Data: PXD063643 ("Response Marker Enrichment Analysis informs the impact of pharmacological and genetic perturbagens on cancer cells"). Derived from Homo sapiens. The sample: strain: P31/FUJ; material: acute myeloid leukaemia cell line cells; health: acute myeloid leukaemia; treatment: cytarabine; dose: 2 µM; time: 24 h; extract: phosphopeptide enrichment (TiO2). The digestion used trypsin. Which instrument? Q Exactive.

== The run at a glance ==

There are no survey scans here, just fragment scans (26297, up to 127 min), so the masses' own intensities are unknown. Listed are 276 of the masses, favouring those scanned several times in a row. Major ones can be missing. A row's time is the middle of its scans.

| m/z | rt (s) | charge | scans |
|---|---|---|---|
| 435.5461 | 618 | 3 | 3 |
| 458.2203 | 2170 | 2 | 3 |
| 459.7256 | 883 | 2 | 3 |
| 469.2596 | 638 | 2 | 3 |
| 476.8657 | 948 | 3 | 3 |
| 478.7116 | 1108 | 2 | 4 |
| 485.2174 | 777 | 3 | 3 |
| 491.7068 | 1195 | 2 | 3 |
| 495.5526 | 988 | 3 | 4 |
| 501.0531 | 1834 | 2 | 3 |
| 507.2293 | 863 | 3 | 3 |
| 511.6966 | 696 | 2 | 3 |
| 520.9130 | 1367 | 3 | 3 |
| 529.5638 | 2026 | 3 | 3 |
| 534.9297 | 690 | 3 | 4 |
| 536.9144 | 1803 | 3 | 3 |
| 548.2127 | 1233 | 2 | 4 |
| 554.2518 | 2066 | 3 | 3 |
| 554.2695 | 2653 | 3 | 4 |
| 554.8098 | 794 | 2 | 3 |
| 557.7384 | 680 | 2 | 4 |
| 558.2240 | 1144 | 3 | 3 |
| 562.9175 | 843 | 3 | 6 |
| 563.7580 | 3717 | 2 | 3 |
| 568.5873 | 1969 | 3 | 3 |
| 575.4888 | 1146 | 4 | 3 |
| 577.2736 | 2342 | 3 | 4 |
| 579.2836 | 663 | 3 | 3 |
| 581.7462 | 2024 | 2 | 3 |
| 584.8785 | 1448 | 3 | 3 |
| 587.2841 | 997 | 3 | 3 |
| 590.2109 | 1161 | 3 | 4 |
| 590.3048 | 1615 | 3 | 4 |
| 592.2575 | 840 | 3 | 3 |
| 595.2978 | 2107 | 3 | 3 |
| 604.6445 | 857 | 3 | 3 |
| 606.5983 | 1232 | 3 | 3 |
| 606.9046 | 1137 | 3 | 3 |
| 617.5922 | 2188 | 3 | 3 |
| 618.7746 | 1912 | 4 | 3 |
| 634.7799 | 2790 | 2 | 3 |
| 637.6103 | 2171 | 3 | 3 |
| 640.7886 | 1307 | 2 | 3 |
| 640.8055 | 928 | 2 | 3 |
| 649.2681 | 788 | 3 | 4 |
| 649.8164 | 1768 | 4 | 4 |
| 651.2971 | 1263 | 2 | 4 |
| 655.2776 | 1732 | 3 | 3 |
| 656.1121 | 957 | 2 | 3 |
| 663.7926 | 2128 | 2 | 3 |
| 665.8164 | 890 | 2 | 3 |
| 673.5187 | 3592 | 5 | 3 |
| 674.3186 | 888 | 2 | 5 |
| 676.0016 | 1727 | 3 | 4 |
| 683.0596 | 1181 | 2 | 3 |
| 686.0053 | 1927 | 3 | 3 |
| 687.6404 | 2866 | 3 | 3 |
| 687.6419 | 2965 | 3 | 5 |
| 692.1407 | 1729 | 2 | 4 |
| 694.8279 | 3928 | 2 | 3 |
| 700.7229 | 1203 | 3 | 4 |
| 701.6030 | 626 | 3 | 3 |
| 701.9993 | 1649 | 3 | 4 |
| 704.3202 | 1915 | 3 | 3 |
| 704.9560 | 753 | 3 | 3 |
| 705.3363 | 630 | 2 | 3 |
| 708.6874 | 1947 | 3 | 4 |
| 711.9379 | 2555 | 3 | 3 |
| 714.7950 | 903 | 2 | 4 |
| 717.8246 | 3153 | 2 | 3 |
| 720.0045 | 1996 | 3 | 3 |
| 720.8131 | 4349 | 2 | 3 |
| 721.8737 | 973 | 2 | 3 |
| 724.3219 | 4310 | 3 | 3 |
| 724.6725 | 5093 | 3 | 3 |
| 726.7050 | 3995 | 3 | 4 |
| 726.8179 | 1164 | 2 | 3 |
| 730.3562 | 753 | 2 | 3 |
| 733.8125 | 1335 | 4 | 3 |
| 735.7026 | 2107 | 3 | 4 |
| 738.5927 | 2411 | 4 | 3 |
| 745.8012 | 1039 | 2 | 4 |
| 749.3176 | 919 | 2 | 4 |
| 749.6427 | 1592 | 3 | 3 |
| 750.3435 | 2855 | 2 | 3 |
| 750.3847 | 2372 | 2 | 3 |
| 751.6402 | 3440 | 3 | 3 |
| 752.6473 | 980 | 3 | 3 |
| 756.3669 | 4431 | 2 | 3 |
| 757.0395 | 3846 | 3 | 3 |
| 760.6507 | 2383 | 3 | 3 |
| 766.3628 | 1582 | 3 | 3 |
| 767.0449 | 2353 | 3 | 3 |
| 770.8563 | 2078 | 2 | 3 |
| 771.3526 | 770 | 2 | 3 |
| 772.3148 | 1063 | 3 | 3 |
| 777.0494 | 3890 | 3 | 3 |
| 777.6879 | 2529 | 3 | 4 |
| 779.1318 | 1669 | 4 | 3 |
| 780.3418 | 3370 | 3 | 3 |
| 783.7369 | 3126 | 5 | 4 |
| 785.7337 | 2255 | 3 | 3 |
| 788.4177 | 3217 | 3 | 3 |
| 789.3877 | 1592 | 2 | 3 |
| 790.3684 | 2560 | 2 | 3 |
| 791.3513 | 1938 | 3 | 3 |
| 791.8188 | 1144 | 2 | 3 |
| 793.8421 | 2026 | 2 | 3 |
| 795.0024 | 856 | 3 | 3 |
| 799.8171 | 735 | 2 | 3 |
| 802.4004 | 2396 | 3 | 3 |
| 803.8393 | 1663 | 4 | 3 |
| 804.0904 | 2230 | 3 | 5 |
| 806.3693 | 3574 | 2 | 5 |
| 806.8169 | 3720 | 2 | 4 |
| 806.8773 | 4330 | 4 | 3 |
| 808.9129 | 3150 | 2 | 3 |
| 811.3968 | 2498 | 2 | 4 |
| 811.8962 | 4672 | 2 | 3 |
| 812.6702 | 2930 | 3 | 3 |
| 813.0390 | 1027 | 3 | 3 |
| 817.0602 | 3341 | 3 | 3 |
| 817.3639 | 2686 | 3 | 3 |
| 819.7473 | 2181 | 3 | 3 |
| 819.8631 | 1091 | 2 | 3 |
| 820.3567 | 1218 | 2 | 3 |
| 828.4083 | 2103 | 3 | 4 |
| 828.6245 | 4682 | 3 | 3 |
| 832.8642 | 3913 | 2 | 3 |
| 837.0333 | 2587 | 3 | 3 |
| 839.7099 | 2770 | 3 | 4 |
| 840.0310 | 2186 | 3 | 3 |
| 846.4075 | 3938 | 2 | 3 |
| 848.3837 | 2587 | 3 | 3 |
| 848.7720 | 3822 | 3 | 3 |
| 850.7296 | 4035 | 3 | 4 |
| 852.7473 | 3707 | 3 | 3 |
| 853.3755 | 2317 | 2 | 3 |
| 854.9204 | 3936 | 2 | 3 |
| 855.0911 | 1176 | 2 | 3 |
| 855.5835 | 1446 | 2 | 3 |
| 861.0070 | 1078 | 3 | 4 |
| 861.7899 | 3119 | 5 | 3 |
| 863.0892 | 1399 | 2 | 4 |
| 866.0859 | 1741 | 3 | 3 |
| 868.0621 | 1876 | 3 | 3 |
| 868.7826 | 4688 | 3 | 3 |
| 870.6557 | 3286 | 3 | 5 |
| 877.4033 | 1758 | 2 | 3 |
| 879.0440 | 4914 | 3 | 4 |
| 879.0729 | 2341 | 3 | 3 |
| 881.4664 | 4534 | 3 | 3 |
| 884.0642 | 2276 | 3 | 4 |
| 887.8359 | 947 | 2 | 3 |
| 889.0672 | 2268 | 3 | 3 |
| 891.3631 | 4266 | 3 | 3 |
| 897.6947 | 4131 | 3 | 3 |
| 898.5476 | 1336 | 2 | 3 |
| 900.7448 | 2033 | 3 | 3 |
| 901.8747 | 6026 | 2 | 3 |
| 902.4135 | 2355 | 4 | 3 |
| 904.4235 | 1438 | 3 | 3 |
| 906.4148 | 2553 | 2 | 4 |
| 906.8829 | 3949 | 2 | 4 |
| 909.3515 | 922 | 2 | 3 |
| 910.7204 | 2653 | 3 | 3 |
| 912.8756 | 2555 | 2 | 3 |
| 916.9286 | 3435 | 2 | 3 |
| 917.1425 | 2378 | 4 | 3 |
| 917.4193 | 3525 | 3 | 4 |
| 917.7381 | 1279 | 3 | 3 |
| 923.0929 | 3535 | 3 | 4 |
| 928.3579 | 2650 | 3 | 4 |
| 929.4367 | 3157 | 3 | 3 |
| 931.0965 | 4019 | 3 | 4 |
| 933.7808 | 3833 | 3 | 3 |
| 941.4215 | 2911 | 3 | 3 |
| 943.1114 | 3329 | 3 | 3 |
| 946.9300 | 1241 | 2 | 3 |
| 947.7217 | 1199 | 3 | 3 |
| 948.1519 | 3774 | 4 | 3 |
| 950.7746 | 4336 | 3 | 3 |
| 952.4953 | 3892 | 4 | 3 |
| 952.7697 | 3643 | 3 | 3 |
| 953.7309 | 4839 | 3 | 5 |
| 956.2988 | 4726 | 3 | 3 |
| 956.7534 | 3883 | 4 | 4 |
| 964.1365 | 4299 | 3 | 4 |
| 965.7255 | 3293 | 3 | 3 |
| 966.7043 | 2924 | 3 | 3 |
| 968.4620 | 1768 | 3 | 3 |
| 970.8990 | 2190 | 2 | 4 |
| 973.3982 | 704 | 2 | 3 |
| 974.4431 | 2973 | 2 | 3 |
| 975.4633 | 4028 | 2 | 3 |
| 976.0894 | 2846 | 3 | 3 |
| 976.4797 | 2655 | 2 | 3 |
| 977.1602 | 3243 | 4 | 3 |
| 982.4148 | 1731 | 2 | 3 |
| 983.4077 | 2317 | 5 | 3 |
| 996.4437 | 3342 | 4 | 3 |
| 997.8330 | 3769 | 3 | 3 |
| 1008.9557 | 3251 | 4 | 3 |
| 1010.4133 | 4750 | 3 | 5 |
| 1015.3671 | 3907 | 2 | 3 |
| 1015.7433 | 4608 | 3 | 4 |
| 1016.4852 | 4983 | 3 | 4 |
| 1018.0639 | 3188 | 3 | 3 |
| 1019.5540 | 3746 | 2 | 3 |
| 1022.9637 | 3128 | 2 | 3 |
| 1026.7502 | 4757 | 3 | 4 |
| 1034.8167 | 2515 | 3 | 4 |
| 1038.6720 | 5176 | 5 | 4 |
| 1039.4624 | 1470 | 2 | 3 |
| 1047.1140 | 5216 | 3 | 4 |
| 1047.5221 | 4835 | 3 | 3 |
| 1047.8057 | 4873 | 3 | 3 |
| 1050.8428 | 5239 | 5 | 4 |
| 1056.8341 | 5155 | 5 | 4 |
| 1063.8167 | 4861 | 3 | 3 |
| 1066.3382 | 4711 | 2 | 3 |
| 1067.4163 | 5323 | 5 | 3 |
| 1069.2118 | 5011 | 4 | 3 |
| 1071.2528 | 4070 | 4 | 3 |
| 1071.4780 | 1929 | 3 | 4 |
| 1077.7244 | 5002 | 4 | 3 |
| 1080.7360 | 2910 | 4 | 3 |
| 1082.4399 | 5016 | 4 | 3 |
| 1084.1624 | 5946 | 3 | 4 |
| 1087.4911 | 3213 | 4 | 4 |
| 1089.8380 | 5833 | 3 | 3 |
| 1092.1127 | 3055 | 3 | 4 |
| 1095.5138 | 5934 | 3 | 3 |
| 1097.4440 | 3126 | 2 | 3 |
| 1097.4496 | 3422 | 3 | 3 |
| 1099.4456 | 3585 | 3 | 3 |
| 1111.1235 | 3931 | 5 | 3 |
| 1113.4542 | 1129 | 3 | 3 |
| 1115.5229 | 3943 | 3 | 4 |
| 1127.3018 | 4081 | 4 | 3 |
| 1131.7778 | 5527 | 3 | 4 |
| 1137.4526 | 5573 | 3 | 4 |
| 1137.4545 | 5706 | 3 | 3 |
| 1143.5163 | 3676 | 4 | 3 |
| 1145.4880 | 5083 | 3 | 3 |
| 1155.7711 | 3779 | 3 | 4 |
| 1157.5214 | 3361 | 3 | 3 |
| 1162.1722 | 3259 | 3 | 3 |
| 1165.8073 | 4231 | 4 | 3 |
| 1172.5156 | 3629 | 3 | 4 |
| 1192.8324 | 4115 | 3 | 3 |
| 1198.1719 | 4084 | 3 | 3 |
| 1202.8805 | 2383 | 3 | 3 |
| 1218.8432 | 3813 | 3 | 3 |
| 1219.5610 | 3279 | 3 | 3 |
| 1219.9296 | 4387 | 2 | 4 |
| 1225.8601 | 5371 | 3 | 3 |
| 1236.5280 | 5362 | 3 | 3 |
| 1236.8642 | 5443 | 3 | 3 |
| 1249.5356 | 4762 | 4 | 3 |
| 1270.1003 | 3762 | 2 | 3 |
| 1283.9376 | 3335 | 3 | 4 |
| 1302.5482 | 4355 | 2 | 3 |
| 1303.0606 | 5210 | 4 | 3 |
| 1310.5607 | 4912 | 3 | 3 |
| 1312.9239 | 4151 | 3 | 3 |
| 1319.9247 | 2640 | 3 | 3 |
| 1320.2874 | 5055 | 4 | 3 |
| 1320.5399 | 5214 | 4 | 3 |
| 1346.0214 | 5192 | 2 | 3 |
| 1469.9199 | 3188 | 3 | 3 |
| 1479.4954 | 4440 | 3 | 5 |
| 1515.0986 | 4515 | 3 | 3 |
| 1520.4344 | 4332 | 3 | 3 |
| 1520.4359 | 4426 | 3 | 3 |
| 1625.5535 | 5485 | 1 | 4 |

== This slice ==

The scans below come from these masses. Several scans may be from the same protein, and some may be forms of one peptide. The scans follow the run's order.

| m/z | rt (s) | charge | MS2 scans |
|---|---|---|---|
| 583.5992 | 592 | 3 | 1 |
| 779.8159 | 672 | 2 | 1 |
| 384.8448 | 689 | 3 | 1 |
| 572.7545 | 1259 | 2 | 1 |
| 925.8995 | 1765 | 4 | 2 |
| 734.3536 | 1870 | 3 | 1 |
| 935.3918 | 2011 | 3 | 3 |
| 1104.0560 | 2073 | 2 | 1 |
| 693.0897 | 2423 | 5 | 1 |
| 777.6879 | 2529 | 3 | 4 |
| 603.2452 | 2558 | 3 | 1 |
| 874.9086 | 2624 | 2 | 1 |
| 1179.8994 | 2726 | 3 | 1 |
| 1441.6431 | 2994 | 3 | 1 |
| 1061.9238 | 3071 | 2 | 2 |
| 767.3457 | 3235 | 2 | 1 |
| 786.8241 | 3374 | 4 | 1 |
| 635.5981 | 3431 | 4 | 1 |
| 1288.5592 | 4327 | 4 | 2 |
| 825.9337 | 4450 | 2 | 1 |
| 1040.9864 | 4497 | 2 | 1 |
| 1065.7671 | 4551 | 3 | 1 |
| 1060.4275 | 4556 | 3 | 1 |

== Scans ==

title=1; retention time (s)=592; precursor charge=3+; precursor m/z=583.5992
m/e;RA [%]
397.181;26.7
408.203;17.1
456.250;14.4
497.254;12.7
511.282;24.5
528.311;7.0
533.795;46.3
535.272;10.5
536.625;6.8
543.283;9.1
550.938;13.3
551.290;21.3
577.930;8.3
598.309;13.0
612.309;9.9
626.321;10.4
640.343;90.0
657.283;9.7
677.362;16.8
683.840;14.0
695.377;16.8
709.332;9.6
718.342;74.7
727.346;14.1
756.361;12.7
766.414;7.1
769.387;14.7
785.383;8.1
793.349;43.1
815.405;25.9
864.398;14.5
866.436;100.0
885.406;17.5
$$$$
Hits:
1) S(ph)KSDGEAKPEPSPSPR (possible)
2) SKS(ph)DGEAKPEPSPSPR (possible)
Too few site-determining ions to place the modification firmly.
Source protein: DNA (cytosine-5)-methyltransferase 1 (DNMT1, P26358)
Labelled peaks, taking the likeliest candidate: y4+ (456.25), y5+ (543.28), p-H3PO4+++ (550.94), p-NH3+++ (577.93), y12++ (626.32), y6+ (640.34), b7-H3PO4+ (657.28), y13++ (683.84), y14-H2O++ (718.34), y14++ (727.35), y7+ (769.39), b8-H3PO4+ (785.38), y8+ (866.44)

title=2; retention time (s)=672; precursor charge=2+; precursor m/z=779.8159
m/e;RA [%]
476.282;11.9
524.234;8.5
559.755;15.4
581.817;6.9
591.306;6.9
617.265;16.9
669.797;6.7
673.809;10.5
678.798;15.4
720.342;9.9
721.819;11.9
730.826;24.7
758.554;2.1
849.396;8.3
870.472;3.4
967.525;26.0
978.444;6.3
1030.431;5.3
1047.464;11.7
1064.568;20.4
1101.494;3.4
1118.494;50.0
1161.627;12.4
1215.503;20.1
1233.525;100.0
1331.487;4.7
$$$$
Hits:
1) NLDAS(ph)EEEDSNKK (confident)
Source protein: Zinc finger Ran-binding domain-containing protein 2 (ZRANB2, O95218)
Labelled peaks: y4+ (476.28), y9-H3PO4++ (524.23), y10-H3PO4++ (559.76), y5+ (591.31), y11-H3PO4++ (617.27), y12-H3PO4++ (673.81), y6+ (720.34), p-H3PO4++ (730.83), y7+ (849.40), y8+ (978.44), y9-H3PO4+ (1047.46), y10-H3PO4+ (1118.49), y11-H3PO4+ (1233.53), y11+ (1331.49)

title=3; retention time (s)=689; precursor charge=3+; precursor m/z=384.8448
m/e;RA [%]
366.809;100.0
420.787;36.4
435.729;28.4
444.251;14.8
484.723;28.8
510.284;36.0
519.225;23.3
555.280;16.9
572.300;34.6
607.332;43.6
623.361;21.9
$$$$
Hits:
1) SPPPS(ph)PPTHR (probable)
Source protein: Nuclear envelope pore membrane protein POM 121 (POM121, Q96HA1)
Labelled peaks: y8-H3PO4++ (435.73), y8++ (484.72), y4+ (510.28), y5+ (607.33)

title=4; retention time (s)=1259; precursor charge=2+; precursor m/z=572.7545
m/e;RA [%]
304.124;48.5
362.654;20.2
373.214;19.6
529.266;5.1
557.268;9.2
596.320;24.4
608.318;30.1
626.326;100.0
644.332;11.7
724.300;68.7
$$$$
Hits:
1) GTYVPSS(ph)PTR (likely)
2) GTYVPS(ph)SPTR (unlikely)
Too few site-determining ions to place the modification firmly.
Source protein: WD repeat domain phosphoinositide-interacting protein 2 (WIPI2, Q9Y4P8), if the peptide is right
Labelled peaks, taking the likeliest candidate: b3-H2O+ (304.12), y6++ (362.65), y3+ (373.21), y5-H3PO4+ (529.27), y6-H3PO4+ (626.33), y6+ (724.30)

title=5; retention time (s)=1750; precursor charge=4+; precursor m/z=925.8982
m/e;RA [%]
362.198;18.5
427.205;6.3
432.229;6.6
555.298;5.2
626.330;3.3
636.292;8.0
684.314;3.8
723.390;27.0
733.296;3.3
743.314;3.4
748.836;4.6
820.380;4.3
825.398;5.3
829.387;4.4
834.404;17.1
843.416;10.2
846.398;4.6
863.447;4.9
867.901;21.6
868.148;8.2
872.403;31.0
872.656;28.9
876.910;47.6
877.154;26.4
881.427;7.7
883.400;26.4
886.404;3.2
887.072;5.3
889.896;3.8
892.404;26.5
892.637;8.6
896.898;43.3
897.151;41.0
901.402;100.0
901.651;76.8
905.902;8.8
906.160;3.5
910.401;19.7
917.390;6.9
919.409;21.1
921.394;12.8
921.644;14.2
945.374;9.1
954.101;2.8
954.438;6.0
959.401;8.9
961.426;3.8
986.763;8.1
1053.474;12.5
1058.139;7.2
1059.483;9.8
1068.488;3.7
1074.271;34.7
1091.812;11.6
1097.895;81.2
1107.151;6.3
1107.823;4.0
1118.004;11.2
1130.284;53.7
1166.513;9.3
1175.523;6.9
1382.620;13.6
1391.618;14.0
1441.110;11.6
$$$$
Hits:
1) KS(ph)SFNVSDVARPEAAGSPPEEGGC(cam)TEGT(ph)PAKDHR (possible)
2) KSS(ph)FNVSDVARPEAAGSPPEEGGC(cam)TEGT(ph)PAKDHR (possible)
3) KSSFNVS(ph)DVARPEAAGSPPEEGGC(cam)TEGT(ph)PAKDHR (unlikely)
Too few site-determining ions to place the modification firmly.
Source protein: Rho GTPase-activating protein 45 (ARHGAP45, Q92619)
Labelled peaks, taking the likeliest candidate: y6++ (362.20), y3+ (427.21), b4-H3PO4+ (432.23), y4+ (555.30), b11++ (636.29), y13-H3PO4++ (684.31), y6+ (723.39), y13++ (733.30), b6+ (743.31), y14-H3PO4++ (748.84), b15++ (820.38), b17-H3PO4++ (843.42), y8-H3PO4+ (863.45), b17-H2O++ (883.40), b17++ (892.40), p-H3PO4++++ (901.40), p-H3PO4++++ 13C (901.65), y17-H3PO4++ (910.40), y26+++ (919.41), p-H2O++++ (921.39), p-NH3++++ (921.64), b8+ (945.37), y17++ (959.40), y8+ (961.43), y28+++ (986.76), y21-H3PO4++ (1053.47), b23-H2O++ (1166.51), b23++ (1175.52)

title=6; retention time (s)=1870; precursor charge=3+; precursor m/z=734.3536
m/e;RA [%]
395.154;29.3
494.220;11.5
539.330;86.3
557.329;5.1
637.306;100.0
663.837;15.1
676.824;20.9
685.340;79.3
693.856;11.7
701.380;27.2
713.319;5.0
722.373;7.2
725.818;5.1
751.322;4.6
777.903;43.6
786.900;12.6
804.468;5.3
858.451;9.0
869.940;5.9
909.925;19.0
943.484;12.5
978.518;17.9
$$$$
Hits: none found

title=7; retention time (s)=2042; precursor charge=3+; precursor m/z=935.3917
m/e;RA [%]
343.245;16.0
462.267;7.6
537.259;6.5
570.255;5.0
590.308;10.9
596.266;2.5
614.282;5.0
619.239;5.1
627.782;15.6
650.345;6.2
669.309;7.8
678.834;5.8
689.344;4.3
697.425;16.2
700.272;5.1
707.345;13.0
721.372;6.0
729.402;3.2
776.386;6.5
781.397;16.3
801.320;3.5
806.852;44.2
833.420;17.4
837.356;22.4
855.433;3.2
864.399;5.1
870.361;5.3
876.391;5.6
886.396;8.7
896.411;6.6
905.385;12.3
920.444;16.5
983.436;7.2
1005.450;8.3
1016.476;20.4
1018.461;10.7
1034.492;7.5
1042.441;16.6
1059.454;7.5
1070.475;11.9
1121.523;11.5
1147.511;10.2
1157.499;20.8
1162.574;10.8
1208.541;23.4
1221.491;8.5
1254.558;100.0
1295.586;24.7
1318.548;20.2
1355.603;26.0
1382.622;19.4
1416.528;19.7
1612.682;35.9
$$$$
Hits:
1) APPS(ph)PSTTSSNNNSSSSSNSGWDQLSK (possible)
2) APPSPS(ph)TTSSNNNSSSSSNSGWDQLSK (unlikely)
3) APPSPST(ph)TSSNNNSSSSSNSGWDQLSK (unlikely)
Too few site-determining ions to place the modification firmly.
Source protein: RNA-binding motif, single-stranded-interacting protein 1 (RBMS1, P29558), if the peptide is right
Labelled peaks, taking the likeliest candidate: y5+ (590.31), y11-NH3++ (596.27), b7-H2O+ (700.27), y6+ (776.39), b8-H2O+ (801.32), y7+ (833.42), y8+ (920.44), y9-H2O+ (1016.48), y9+ (1034.49), y10+ (1121.52), y11+ (1208.54), b12+ (1221.49), y12+ (1295.59), y25++ (1318.55), y13+ (1382.62)

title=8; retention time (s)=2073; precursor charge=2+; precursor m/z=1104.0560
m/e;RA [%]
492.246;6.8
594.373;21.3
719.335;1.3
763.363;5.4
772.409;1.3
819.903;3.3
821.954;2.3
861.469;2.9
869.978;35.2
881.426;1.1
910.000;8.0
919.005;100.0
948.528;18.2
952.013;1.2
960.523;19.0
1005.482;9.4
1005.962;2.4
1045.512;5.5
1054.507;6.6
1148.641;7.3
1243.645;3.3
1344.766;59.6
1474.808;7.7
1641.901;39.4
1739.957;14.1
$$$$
Hits: no reliable match

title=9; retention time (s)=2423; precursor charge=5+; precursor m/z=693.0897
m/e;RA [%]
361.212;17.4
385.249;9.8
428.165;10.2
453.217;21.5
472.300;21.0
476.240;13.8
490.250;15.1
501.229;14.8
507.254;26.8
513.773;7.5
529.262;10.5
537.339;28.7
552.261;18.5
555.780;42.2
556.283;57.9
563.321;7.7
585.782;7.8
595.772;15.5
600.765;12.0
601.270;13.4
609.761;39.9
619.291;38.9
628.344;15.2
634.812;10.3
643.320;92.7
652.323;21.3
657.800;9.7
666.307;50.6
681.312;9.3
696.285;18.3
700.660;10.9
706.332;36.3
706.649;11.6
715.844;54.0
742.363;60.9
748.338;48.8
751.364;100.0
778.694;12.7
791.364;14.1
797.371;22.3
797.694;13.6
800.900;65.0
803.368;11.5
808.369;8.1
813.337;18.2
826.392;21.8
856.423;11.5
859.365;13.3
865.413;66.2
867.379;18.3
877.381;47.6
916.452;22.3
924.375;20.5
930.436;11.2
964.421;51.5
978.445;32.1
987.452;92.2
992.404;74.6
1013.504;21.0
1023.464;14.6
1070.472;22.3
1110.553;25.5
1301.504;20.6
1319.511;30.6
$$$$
Hits:
1) C(cam)GSGPVHIS(ph)GQ(deam)HLVAVEEDAESEDEEEEDVK (probable)
Source protein: Nucleophosmin (NPM1, P06748)
Labelled peaks: y3+ (361.21), y4+ (490.25), b12-H3PO4++ (600.77), b12-H3PO4++ 13C (601.27), y5+ (619.29), b15-H3PO4++ (742.36), y6+ (748.34), b8+ (808.37), b17-H3PO4++ (856.42), y7-H2O+ (859.37), y7+ (877.38), b19-H3PO4++ (978.45), y8+ (992.40), y11-H2O+ (1319.51)

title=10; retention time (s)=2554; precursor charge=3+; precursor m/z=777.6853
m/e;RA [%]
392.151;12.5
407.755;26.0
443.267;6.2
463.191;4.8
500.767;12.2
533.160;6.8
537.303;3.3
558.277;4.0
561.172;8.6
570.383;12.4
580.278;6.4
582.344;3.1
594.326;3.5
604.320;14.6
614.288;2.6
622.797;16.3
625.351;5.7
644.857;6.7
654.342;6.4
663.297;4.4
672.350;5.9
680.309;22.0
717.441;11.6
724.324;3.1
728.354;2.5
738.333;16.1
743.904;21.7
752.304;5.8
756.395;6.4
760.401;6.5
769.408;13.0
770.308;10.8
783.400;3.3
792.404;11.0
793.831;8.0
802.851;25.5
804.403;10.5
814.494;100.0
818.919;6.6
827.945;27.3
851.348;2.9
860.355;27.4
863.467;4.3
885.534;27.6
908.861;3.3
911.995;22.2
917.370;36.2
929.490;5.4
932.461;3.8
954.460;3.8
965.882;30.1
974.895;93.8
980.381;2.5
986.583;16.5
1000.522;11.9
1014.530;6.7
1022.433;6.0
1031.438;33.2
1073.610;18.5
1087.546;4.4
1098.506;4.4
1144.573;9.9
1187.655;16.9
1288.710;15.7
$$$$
Hits:
1) ENS(ph)PAVS(ph)PTTNSTAPFGLKPR (confident)
Source protein: Leucine-rich repeat and calponin homology domain-containing protein 1 (LRCH1, Q9Y2L9)
Labelled peaks: y7++ (407.76), y8++ (443.27), y10++ (537.30), b5-H2O+ (561.17), y5+ (570.38), b6-H3PO4+ (580.28), y11++ (594.33), y12++ (644.86), y6+ (717.44), y14++ (743.90), y7+ (814.49), y16-H3PO4++ (827.95), y17-H3PO4++ (863.47), y8+ (885.53), y18-H3PO4++ (912.00), y9+ (986.58), y10+ (1073.61), y11+ (1187.66), y12+ (1288.71)

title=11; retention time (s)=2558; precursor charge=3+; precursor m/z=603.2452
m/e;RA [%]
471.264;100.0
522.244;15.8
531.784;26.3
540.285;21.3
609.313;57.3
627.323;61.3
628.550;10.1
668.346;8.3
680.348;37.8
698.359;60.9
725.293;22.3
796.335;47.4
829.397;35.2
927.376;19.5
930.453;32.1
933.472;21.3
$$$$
Hits:
1) (ac)-AESSESFTMASS(ph)PAQR (probable)
Source protein: DNA replication licensing factor MCM2 (MCM2, P49736)
Labelled peaks: y4+ (471.26), y5-H3PO4+ (540.29), y6-H3PO4+ (627.32), y7-H3PO4+ (698.36), y6+ (725.29), y7+ (796.34), y8-H3PO4+ (829.40), y8+ (927.38), y9-H3PO4+ (930.45)

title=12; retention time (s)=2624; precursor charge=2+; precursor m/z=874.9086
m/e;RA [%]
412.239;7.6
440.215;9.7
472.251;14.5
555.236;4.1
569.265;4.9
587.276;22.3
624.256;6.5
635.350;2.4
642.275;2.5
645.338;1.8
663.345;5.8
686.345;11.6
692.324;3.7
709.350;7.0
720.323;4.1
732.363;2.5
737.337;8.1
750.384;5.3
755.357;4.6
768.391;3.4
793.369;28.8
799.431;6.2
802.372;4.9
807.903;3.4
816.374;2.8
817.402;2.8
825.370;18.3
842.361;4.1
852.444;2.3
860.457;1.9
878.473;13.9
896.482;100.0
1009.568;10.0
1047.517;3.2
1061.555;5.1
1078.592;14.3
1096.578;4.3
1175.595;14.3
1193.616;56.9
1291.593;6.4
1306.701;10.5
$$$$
Hits:
1) ETNLDS(ph)LPLVDTHSK (confident)
Source protein: Vimentin (VIM, P08670)
Labelled peaks: b4-H2O+ (440.22), y4+ (472.25), b5-H2O+ (555.24), y5-H2O+ (569.27), y5+ (587.28), b6-H3PO4+ (642.28), PLVDTH internal (663.35), y6+ (686.35), b13-H3PO4++ (709.35), b7-H3PO4+ (755.36), y7+ (799.43), y8-H2O+ (878.47), y8+ (896.48), y9+ (1009.57), y10-H3PO4+ (1078.59), y11-H3PO4+ (1193.62), y11+ (1291.59), y12-H3PO4+ (1306.70)

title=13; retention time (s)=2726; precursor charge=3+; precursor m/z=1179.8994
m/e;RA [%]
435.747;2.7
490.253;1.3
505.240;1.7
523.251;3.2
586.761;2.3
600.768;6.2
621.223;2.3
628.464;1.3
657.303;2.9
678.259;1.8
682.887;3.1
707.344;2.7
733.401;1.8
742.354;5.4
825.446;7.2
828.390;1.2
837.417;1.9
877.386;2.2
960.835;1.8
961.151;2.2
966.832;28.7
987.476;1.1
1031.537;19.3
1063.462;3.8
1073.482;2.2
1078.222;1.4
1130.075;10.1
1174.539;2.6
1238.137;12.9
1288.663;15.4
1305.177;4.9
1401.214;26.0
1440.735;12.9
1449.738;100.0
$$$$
Hits:
1) TAST(ph)PTPPQTGGGLEPQANGETPQVAVIVRPDDR isolated at M+1 (unlikely)
2) TAS(ph)TPTPPQTGGGLEPQANGETPQVAVIVRPDDR isolated at M+1 (unlikely)
3) TASTPT(ph)PPQTGGGLEPQANGETPQVAVIVRPDDR isolated at M+1 (unlikely)
Too few site-determining ions to place the modification firmly.
Source protein: Eukaryotic translation initiation factor 4 gamma 1 (EIF4G1, Q04637), if the peptide is right
Labelled peaks, taking the likeliest candidate: y7++ (435.75), b6-H2O+ (621.22), y12++ (682.89), y13++ (733.40), y19++ (1031.54), y24++ (1238.14), y25++ (1288.66), y27++ (1401.21), y28-H2O++ (1440.74), y28++ (1449.74)

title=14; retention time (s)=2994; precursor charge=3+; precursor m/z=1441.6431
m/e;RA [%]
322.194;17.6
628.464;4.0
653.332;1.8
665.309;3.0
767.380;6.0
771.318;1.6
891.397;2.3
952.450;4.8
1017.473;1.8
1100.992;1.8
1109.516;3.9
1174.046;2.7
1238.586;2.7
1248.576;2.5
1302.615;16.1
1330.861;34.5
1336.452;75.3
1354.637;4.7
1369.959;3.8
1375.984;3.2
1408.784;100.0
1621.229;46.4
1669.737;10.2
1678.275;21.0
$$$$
Hits:
1) SEPVINNDNPLES(ph)NDEKEGQEATC(cam)SRPQIVPEPMDFR isolated at M+1 (likely)
2) S(ph)EPVINNDNPLESNDEKEGQEATC(cam)SRPQIVPEPMDFR isolated at M+1 (unlikely)
Too few site-determining ions to place the modification firmly.
Source protein: Nuclear autoantigen Sp-100 (SP100, P23497)
Labelled peaks, taking the likeliest candidate: y2+ (322.19), y5+ (665.31), y7+ (891.40), y16++ (952.45), y19-NH3++ (1100.99), y19++ (1109.52), y20++ (1174.05), y22++ (1302.62), y28-H3PO4++ (1621.23), y29-H3PO4++ (1678.28)

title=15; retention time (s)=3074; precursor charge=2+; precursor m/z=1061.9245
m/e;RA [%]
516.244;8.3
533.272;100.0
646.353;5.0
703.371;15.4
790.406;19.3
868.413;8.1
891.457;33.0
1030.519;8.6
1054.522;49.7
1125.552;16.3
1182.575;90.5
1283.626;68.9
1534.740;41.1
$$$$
Hits:
1) SSS(ph)MS(ph)SLTGAYTSGIPSSSR (unlikely)
2) SS(ph)SMS(ph)SLTGAYTSGIPSSSR (unlikely)
3) S(ph)SSMS(ph)SLTGAYTSGIPSSSR (unlikely)
4) SSSMS(ph)S(ph)LTGAYTSGIPSSSR (unlikely)
Too few site-determining ions to place the modification firmly.
Source protein: Nuclear envelope pore membrane protein POM 121C (POM121C, A8CG34), if the peptide is right
Labelled peaks, taking the likeliest candidate: y5-NH3+ (516.24), y5+ (533.27), y6+ (646.35), y7+ (703.37), y8+ (790.41), y9+ (891.46), y10+ (1054.52), y11+ (1125.55), y12+ (1182.58), y13+ (1283.63)

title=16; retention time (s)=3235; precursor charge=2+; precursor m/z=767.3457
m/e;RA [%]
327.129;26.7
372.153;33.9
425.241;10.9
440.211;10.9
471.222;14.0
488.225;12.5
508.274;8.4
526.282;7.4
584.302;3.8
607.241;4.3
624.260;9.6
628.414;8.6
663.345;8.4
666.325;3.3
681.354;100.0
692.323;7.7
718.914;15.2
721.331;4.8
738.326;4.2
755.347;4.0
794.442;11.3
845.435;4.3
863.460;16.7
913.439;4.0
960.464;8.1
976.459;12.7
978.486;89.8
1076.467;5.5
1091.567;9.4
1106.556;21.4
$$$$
Compared with scan 12, this peptide measures about 215.13 Da lighter. Shifted by that mass: scan 12's y5+ to 372.15 (y3+ here), y6+ to 471.22 (y4+ here), y7+ to 584.30 (y5+ here), y8+ to 681.35 (y6+ here), y9+ to 794.44 (y7+ here).
Hits:
1) ETNLDS(ph)LPLVDTH (confident)
Source protein: Vimentin (VIM, P08670)
Labelled peaks: b3-H2O+ (327.13), y3+ (372.15), PLVD internal (425.24), b4-H2O+ (440.21), y4+ (471.22), y5+ (584.30), y6-H2O+ (663.35), y6+ (681.35), b7-H3PO4+ (755.35), y7+ (794.44), y8-H3PO4+ (863.46), y9-H3PO4+ (978.49), y9+ (1076.47), y10-H3PO4+ (1091.57)

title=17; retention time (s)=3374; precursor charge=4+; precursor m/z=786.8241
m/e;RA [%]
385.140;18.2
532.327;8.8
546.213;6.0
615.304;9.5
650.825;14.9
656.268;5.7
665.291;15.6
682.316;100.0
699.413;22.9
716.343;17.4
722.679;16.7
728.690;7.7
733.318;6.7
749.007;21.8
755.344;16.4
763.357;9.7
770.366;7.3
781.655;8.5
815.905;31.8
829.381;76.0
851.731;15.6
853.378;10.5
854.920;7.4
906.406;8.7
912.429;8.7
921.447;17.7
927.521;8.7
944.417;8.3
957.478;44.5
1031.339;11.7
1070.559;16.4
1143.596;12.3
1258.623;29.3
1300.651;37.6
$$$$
Hits:
1) DTYS(ph)DRSGSSS(ph)PDSEITELKFPSINHD (unlikely)
2) DTY(ph)SDRSGSSS(ph)PDSEITELKFPSINHD (unlikely)
3) DTYSDRS(ph)GSSS(ph)PDSEITELKFPSINHD (unlikely)
4) DT(ph)YSDRSGSSS(ph)PDSEITELKFPSINHD (unlikely)
Too few site-determining ions to place the modification firmly.
Source protein: CTP synthase 1 (CTPS1, P17812), if the peptide is right
Labelled peaks, taking the likeliest candidate: y3+ (385.14), y11++ (650.83), y6-NH3+ (665.29), y6+ (682.32), y7+ (829.38), y16++ (921.45), y8+ (957.48), b9-H2O+ (1031.34), y9+ (1070.56), y11+ (1300.65)

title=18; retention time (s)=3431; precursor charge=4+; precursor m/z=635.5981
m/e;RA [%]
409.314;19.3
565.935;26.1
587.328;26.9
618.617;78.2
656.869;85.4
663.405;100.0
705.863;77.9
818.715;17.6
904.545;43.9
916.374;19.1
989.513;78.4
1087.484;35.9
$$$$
Hits:
1) LPLLPELQPQPLLPQHDS(ph)PAKK (possible)
Source protein: Pantothenate kinase 1 (PANK1, Q8TE04), if the peptide is right
Labelled peaks: y12-H3PO4++ (656.87), b6+ (663.41), y12++ (705.86), b8+ (904.55), y9-H3PO4+ (989.51), y9+ (1087.48)

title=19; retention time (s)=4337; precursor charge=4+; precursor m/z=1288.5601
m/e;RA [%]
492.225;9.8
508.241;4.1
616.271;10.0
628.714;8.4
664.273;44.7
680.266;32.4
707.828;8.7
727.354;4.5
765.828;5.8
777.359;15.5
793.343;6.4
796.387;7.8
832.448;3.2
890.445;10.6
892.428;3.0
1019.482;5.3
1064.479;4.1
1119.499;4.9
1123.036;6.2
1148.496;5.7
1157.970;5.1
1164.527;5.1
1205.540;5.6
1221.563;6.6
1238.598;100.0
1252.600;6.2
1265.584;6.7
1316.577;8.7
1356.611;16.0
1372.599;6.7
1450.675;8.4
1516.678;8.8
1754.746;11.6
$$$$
Hits: unknown

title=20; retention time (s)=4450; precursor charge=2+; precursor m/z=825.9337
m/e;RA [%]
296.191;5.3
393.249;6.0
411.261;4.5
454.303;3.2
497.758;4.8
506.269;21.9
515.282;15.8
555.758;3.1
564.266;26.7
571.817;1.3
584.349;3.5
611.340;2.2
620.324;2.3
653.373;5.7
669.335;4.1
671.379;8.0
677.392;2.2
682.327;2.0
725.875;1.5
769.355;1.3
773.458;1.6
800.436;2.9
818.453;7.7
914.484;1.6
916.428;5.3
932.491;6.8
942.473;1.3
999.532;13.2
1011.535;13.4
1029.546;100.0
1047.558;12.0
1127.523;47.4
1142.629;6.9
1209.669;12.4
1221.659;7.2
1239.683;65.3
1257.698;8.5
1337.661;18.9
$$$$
Hits:
1) ISLPLPNFSS(ph)LNLR (probable)
Source protein: Vimentin (VIM, P08670)
Labelled peaks: b4-H2O+ (393.25), b4+ (411.26), y9-H3PO4++ (515.28), y9-NH3++ (555.76), y9++ (564.27), y10-H3PO4++ (571.82), y5-H3PO4+ (584.35), y11++ (669.34), y6-H3PO4+ (671.38), y5+ (682.33), y12++ (725.88), y6+ (769.36), y7-H3PO4+ (818.45), y7+ (916.43), y8-H3PO4+ (932.49), y9-H3PO4+ (1029.55), y9+ (1127.52), y10-H3PO4+ (1142.63), y11-H3PO4+ (1239.68), y11+ (1337.66)

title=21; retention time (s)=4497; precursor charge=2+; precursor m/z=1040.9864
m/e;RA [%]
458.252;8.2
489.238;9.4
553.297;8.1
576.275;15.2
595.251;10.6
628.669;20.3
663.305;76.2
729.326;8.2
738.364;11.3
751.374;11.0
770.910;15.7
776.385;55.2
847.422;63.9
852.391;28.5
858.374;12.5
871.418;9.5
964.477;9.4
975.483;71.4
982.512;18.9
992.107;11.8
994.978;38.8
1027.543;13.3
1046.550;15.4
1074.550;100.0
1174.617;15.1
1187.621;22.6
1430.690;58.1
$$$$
Hits:
1) RTGSSSSILS(ph)ASSESSEKAK isolated at M+2 (unlikely)
2) RTGSSSSILSASSES(ph)SEKAK isolated at M+2 (unlikely)
3) RTGSSSSILSASSESS(ph)EKAK isolated at M+2 (unlikely)
4) RTGSSSSILSASS(ph)ESSEKAK isolated at M+2 (unlikely)
Too few site-determining ions to place the modification firmly.
Source protein: Adenomatous polyposis coli protein (APC, P25054), if the peptide is right
Labelled peaks, taking the likeliest candidate: y4-NH3+ (458.25), b5+ (489.24), b6+ (576.28), b7+ (663.31), b8+ (776.39), y8-H2O+ (847.42), b17-H2O++ (858.37)

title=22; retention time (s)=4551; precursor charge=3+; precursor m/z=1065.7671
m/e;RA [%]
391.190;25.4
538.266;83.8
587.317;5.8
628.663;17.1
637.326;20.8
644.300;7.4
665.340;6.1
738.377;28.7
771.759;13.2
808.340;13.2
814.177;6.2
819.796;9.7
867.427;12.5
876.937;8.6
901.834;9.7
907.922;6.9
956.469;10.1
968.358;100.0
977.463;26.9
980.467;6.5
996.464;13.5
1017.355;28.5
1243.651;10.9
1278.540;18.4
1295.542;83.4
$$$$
Hits:
1) YGLLANTEDPTEM(ox)AS(ph)LDS(ph)DEETVFESR (possible)
2) YGLLANTEDPT(ph)EM(ox)ASLDS(ph)DEETVFESR (possible)
Too few site-determining ions to place the modification firmly.
Source protein: Protein FAM174C (FAM174C, Q9BVV8)
Labelled peaks, taking the likeliest candidate: y3+ (391.19), y4+ (538.27), y5+ (637.33), y6+ (738.38), y7+ (867.43), b9+ (977.46), y8+ (996.46), y11-H3PO4+ (1295.54)

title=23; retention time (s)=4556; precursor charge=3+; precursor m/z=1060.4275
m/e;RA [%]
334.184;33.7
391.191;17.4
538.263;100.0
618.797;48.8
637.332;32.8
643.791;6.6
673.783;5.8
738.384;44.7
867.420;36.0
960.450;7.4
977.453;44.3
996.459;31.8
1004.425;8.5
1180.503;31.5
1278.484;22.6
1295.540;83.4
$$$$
Hits:
1) YGLLANTEDPTEMAS(ph)LDS(ph)DEETVFESR (possible)
2) YGLLANTEDPT(ph)EMASLDS(ph)DEETVFESR (unlikely)
Too few site-determining ions to place the modification firmly.
Source protein: Protein FAM174C (FAM174C, Q9BVV8)
Labelled peaks, taking the likeliest candidate: y3+ (391.19), y4+ (538.26), y5+ (637.33), y6+ (738.38), y7+ (867.42), b9+ (977.45), y8+ (996.46), y10-H3PO4+ (1180.50), y10+ (1278.48), y11-H3PO4+ (1295.54)

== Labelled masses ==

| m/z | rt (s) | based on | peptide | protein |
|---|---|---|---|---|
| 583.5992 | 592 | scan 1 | S(ph)KSDGEAKPEPSPSPR (site uncertain) | DNMT1 |
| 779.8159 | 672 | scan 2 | NLDAS(ph)EEEDSNKK | ZRANB2 |
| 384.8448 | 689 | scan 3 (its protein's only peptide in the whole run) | SPPPS(ph)PPTHR | POM121 (rests on one peptide) |
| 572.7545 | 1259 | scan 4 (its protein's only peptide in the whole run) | GTYVPSS(ph)PTR (uncertain) | WIPI2, if the peptide is right (rests on one peptide) |
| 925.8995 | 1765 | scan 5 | KS(ph)SFNVSDVARPEAAGSPPEEGGC(cam)TEGT(ph)PAKDHR (site uncertain) | ARHGAP45 |
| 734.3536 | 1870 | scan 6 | unassigned | - |
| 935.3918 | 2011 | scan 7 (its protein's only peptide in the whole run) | APPS(ph)PSTTSSNNNSSSSSNSGWDQLSK (uncertain) | RBMS1, if the peptide is right (rests on one peptide) |
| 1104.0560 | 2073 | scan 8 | unassigned | - |
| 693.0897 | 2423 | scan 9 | C(cam)GSGPVHIS(ph)GQ(deam)HLVAVEEDAESEDEEEEDVK | NPM1 |
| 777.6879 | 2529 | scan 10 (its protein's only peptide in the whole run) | ENS(ph)PAVS(ph)PTTNSTAPFGLKPR | LRCH1 (rests on one peptide) |
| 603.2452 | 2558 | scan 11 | (ac)-AESSESFTMASS(ph)PAQR | MCM2 |
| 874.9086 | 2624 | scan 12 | ETNLDS(ph)LPLVDTHSK | VIM |
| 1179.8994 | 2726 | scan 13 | TAST(ph)PTPPQTGGGLEPQANGETPQVAVIVRPDDR isolated at M+1 (only a guess) | EIF4G1, if the peptide is right |
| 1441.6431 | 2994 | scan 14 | SEPVINNDNPLES(ph)NDEKEGQEATC(cam)SRPQIVPEPMDFR isolated at M+1 (site uncertain) | SP100 |
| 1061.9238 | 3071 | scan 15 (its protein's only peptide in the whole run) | SSS(ph)MS(ph)SLTGAYTSGIPSSSR (only a guess) | POM121C, if the peptide is right (rests on one peptide) |
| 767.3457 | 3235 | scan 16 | ETNLDS(ph)LPLVDTH | VIM |
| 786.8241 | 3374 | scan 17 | DTYS(ph)DRSGSSS(ph)PDSEITELKFPSINHD (only a guess) | CTPS1, if the peptide is right |
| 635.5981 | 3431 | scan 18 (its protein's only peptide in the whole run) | LPLLPELQPQPLLPQHDS(ph)PAKK (uncertain) | PANK1, if the peptide is right (rests on one peptide) |
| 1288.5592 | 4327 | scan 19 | unassigned | - |
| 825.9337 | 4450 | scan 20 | ISLPLPNFSS(ph)LNLR | VIM |
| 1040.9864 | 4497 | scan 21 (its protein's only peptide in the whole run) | RTGSSSSILS(ph)ASSESSEKAK isolated at M+2 (only a guess) | APC, if the peptide is right (rests on one peptide) |
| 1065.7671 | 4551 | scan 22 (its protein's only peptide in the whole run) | YGLLANTEDPTEM(ox)AS(ph)LDS(ph)DEETVFESR (site uncertain) | FAM174C (rests on one peptide) |
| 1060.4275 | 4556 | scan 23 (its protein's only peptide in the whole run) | YGLLANTEDPTEMAS(ph)LDS(ph)DEETVFESR (site uncertain) | FAM174C (rests on one peptide) |

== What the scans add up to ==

- Scans 12, 16 and 20: 3 peptides of Vimentin (VIM, P08670). These scans cover residues 411-439 of its 466 residues.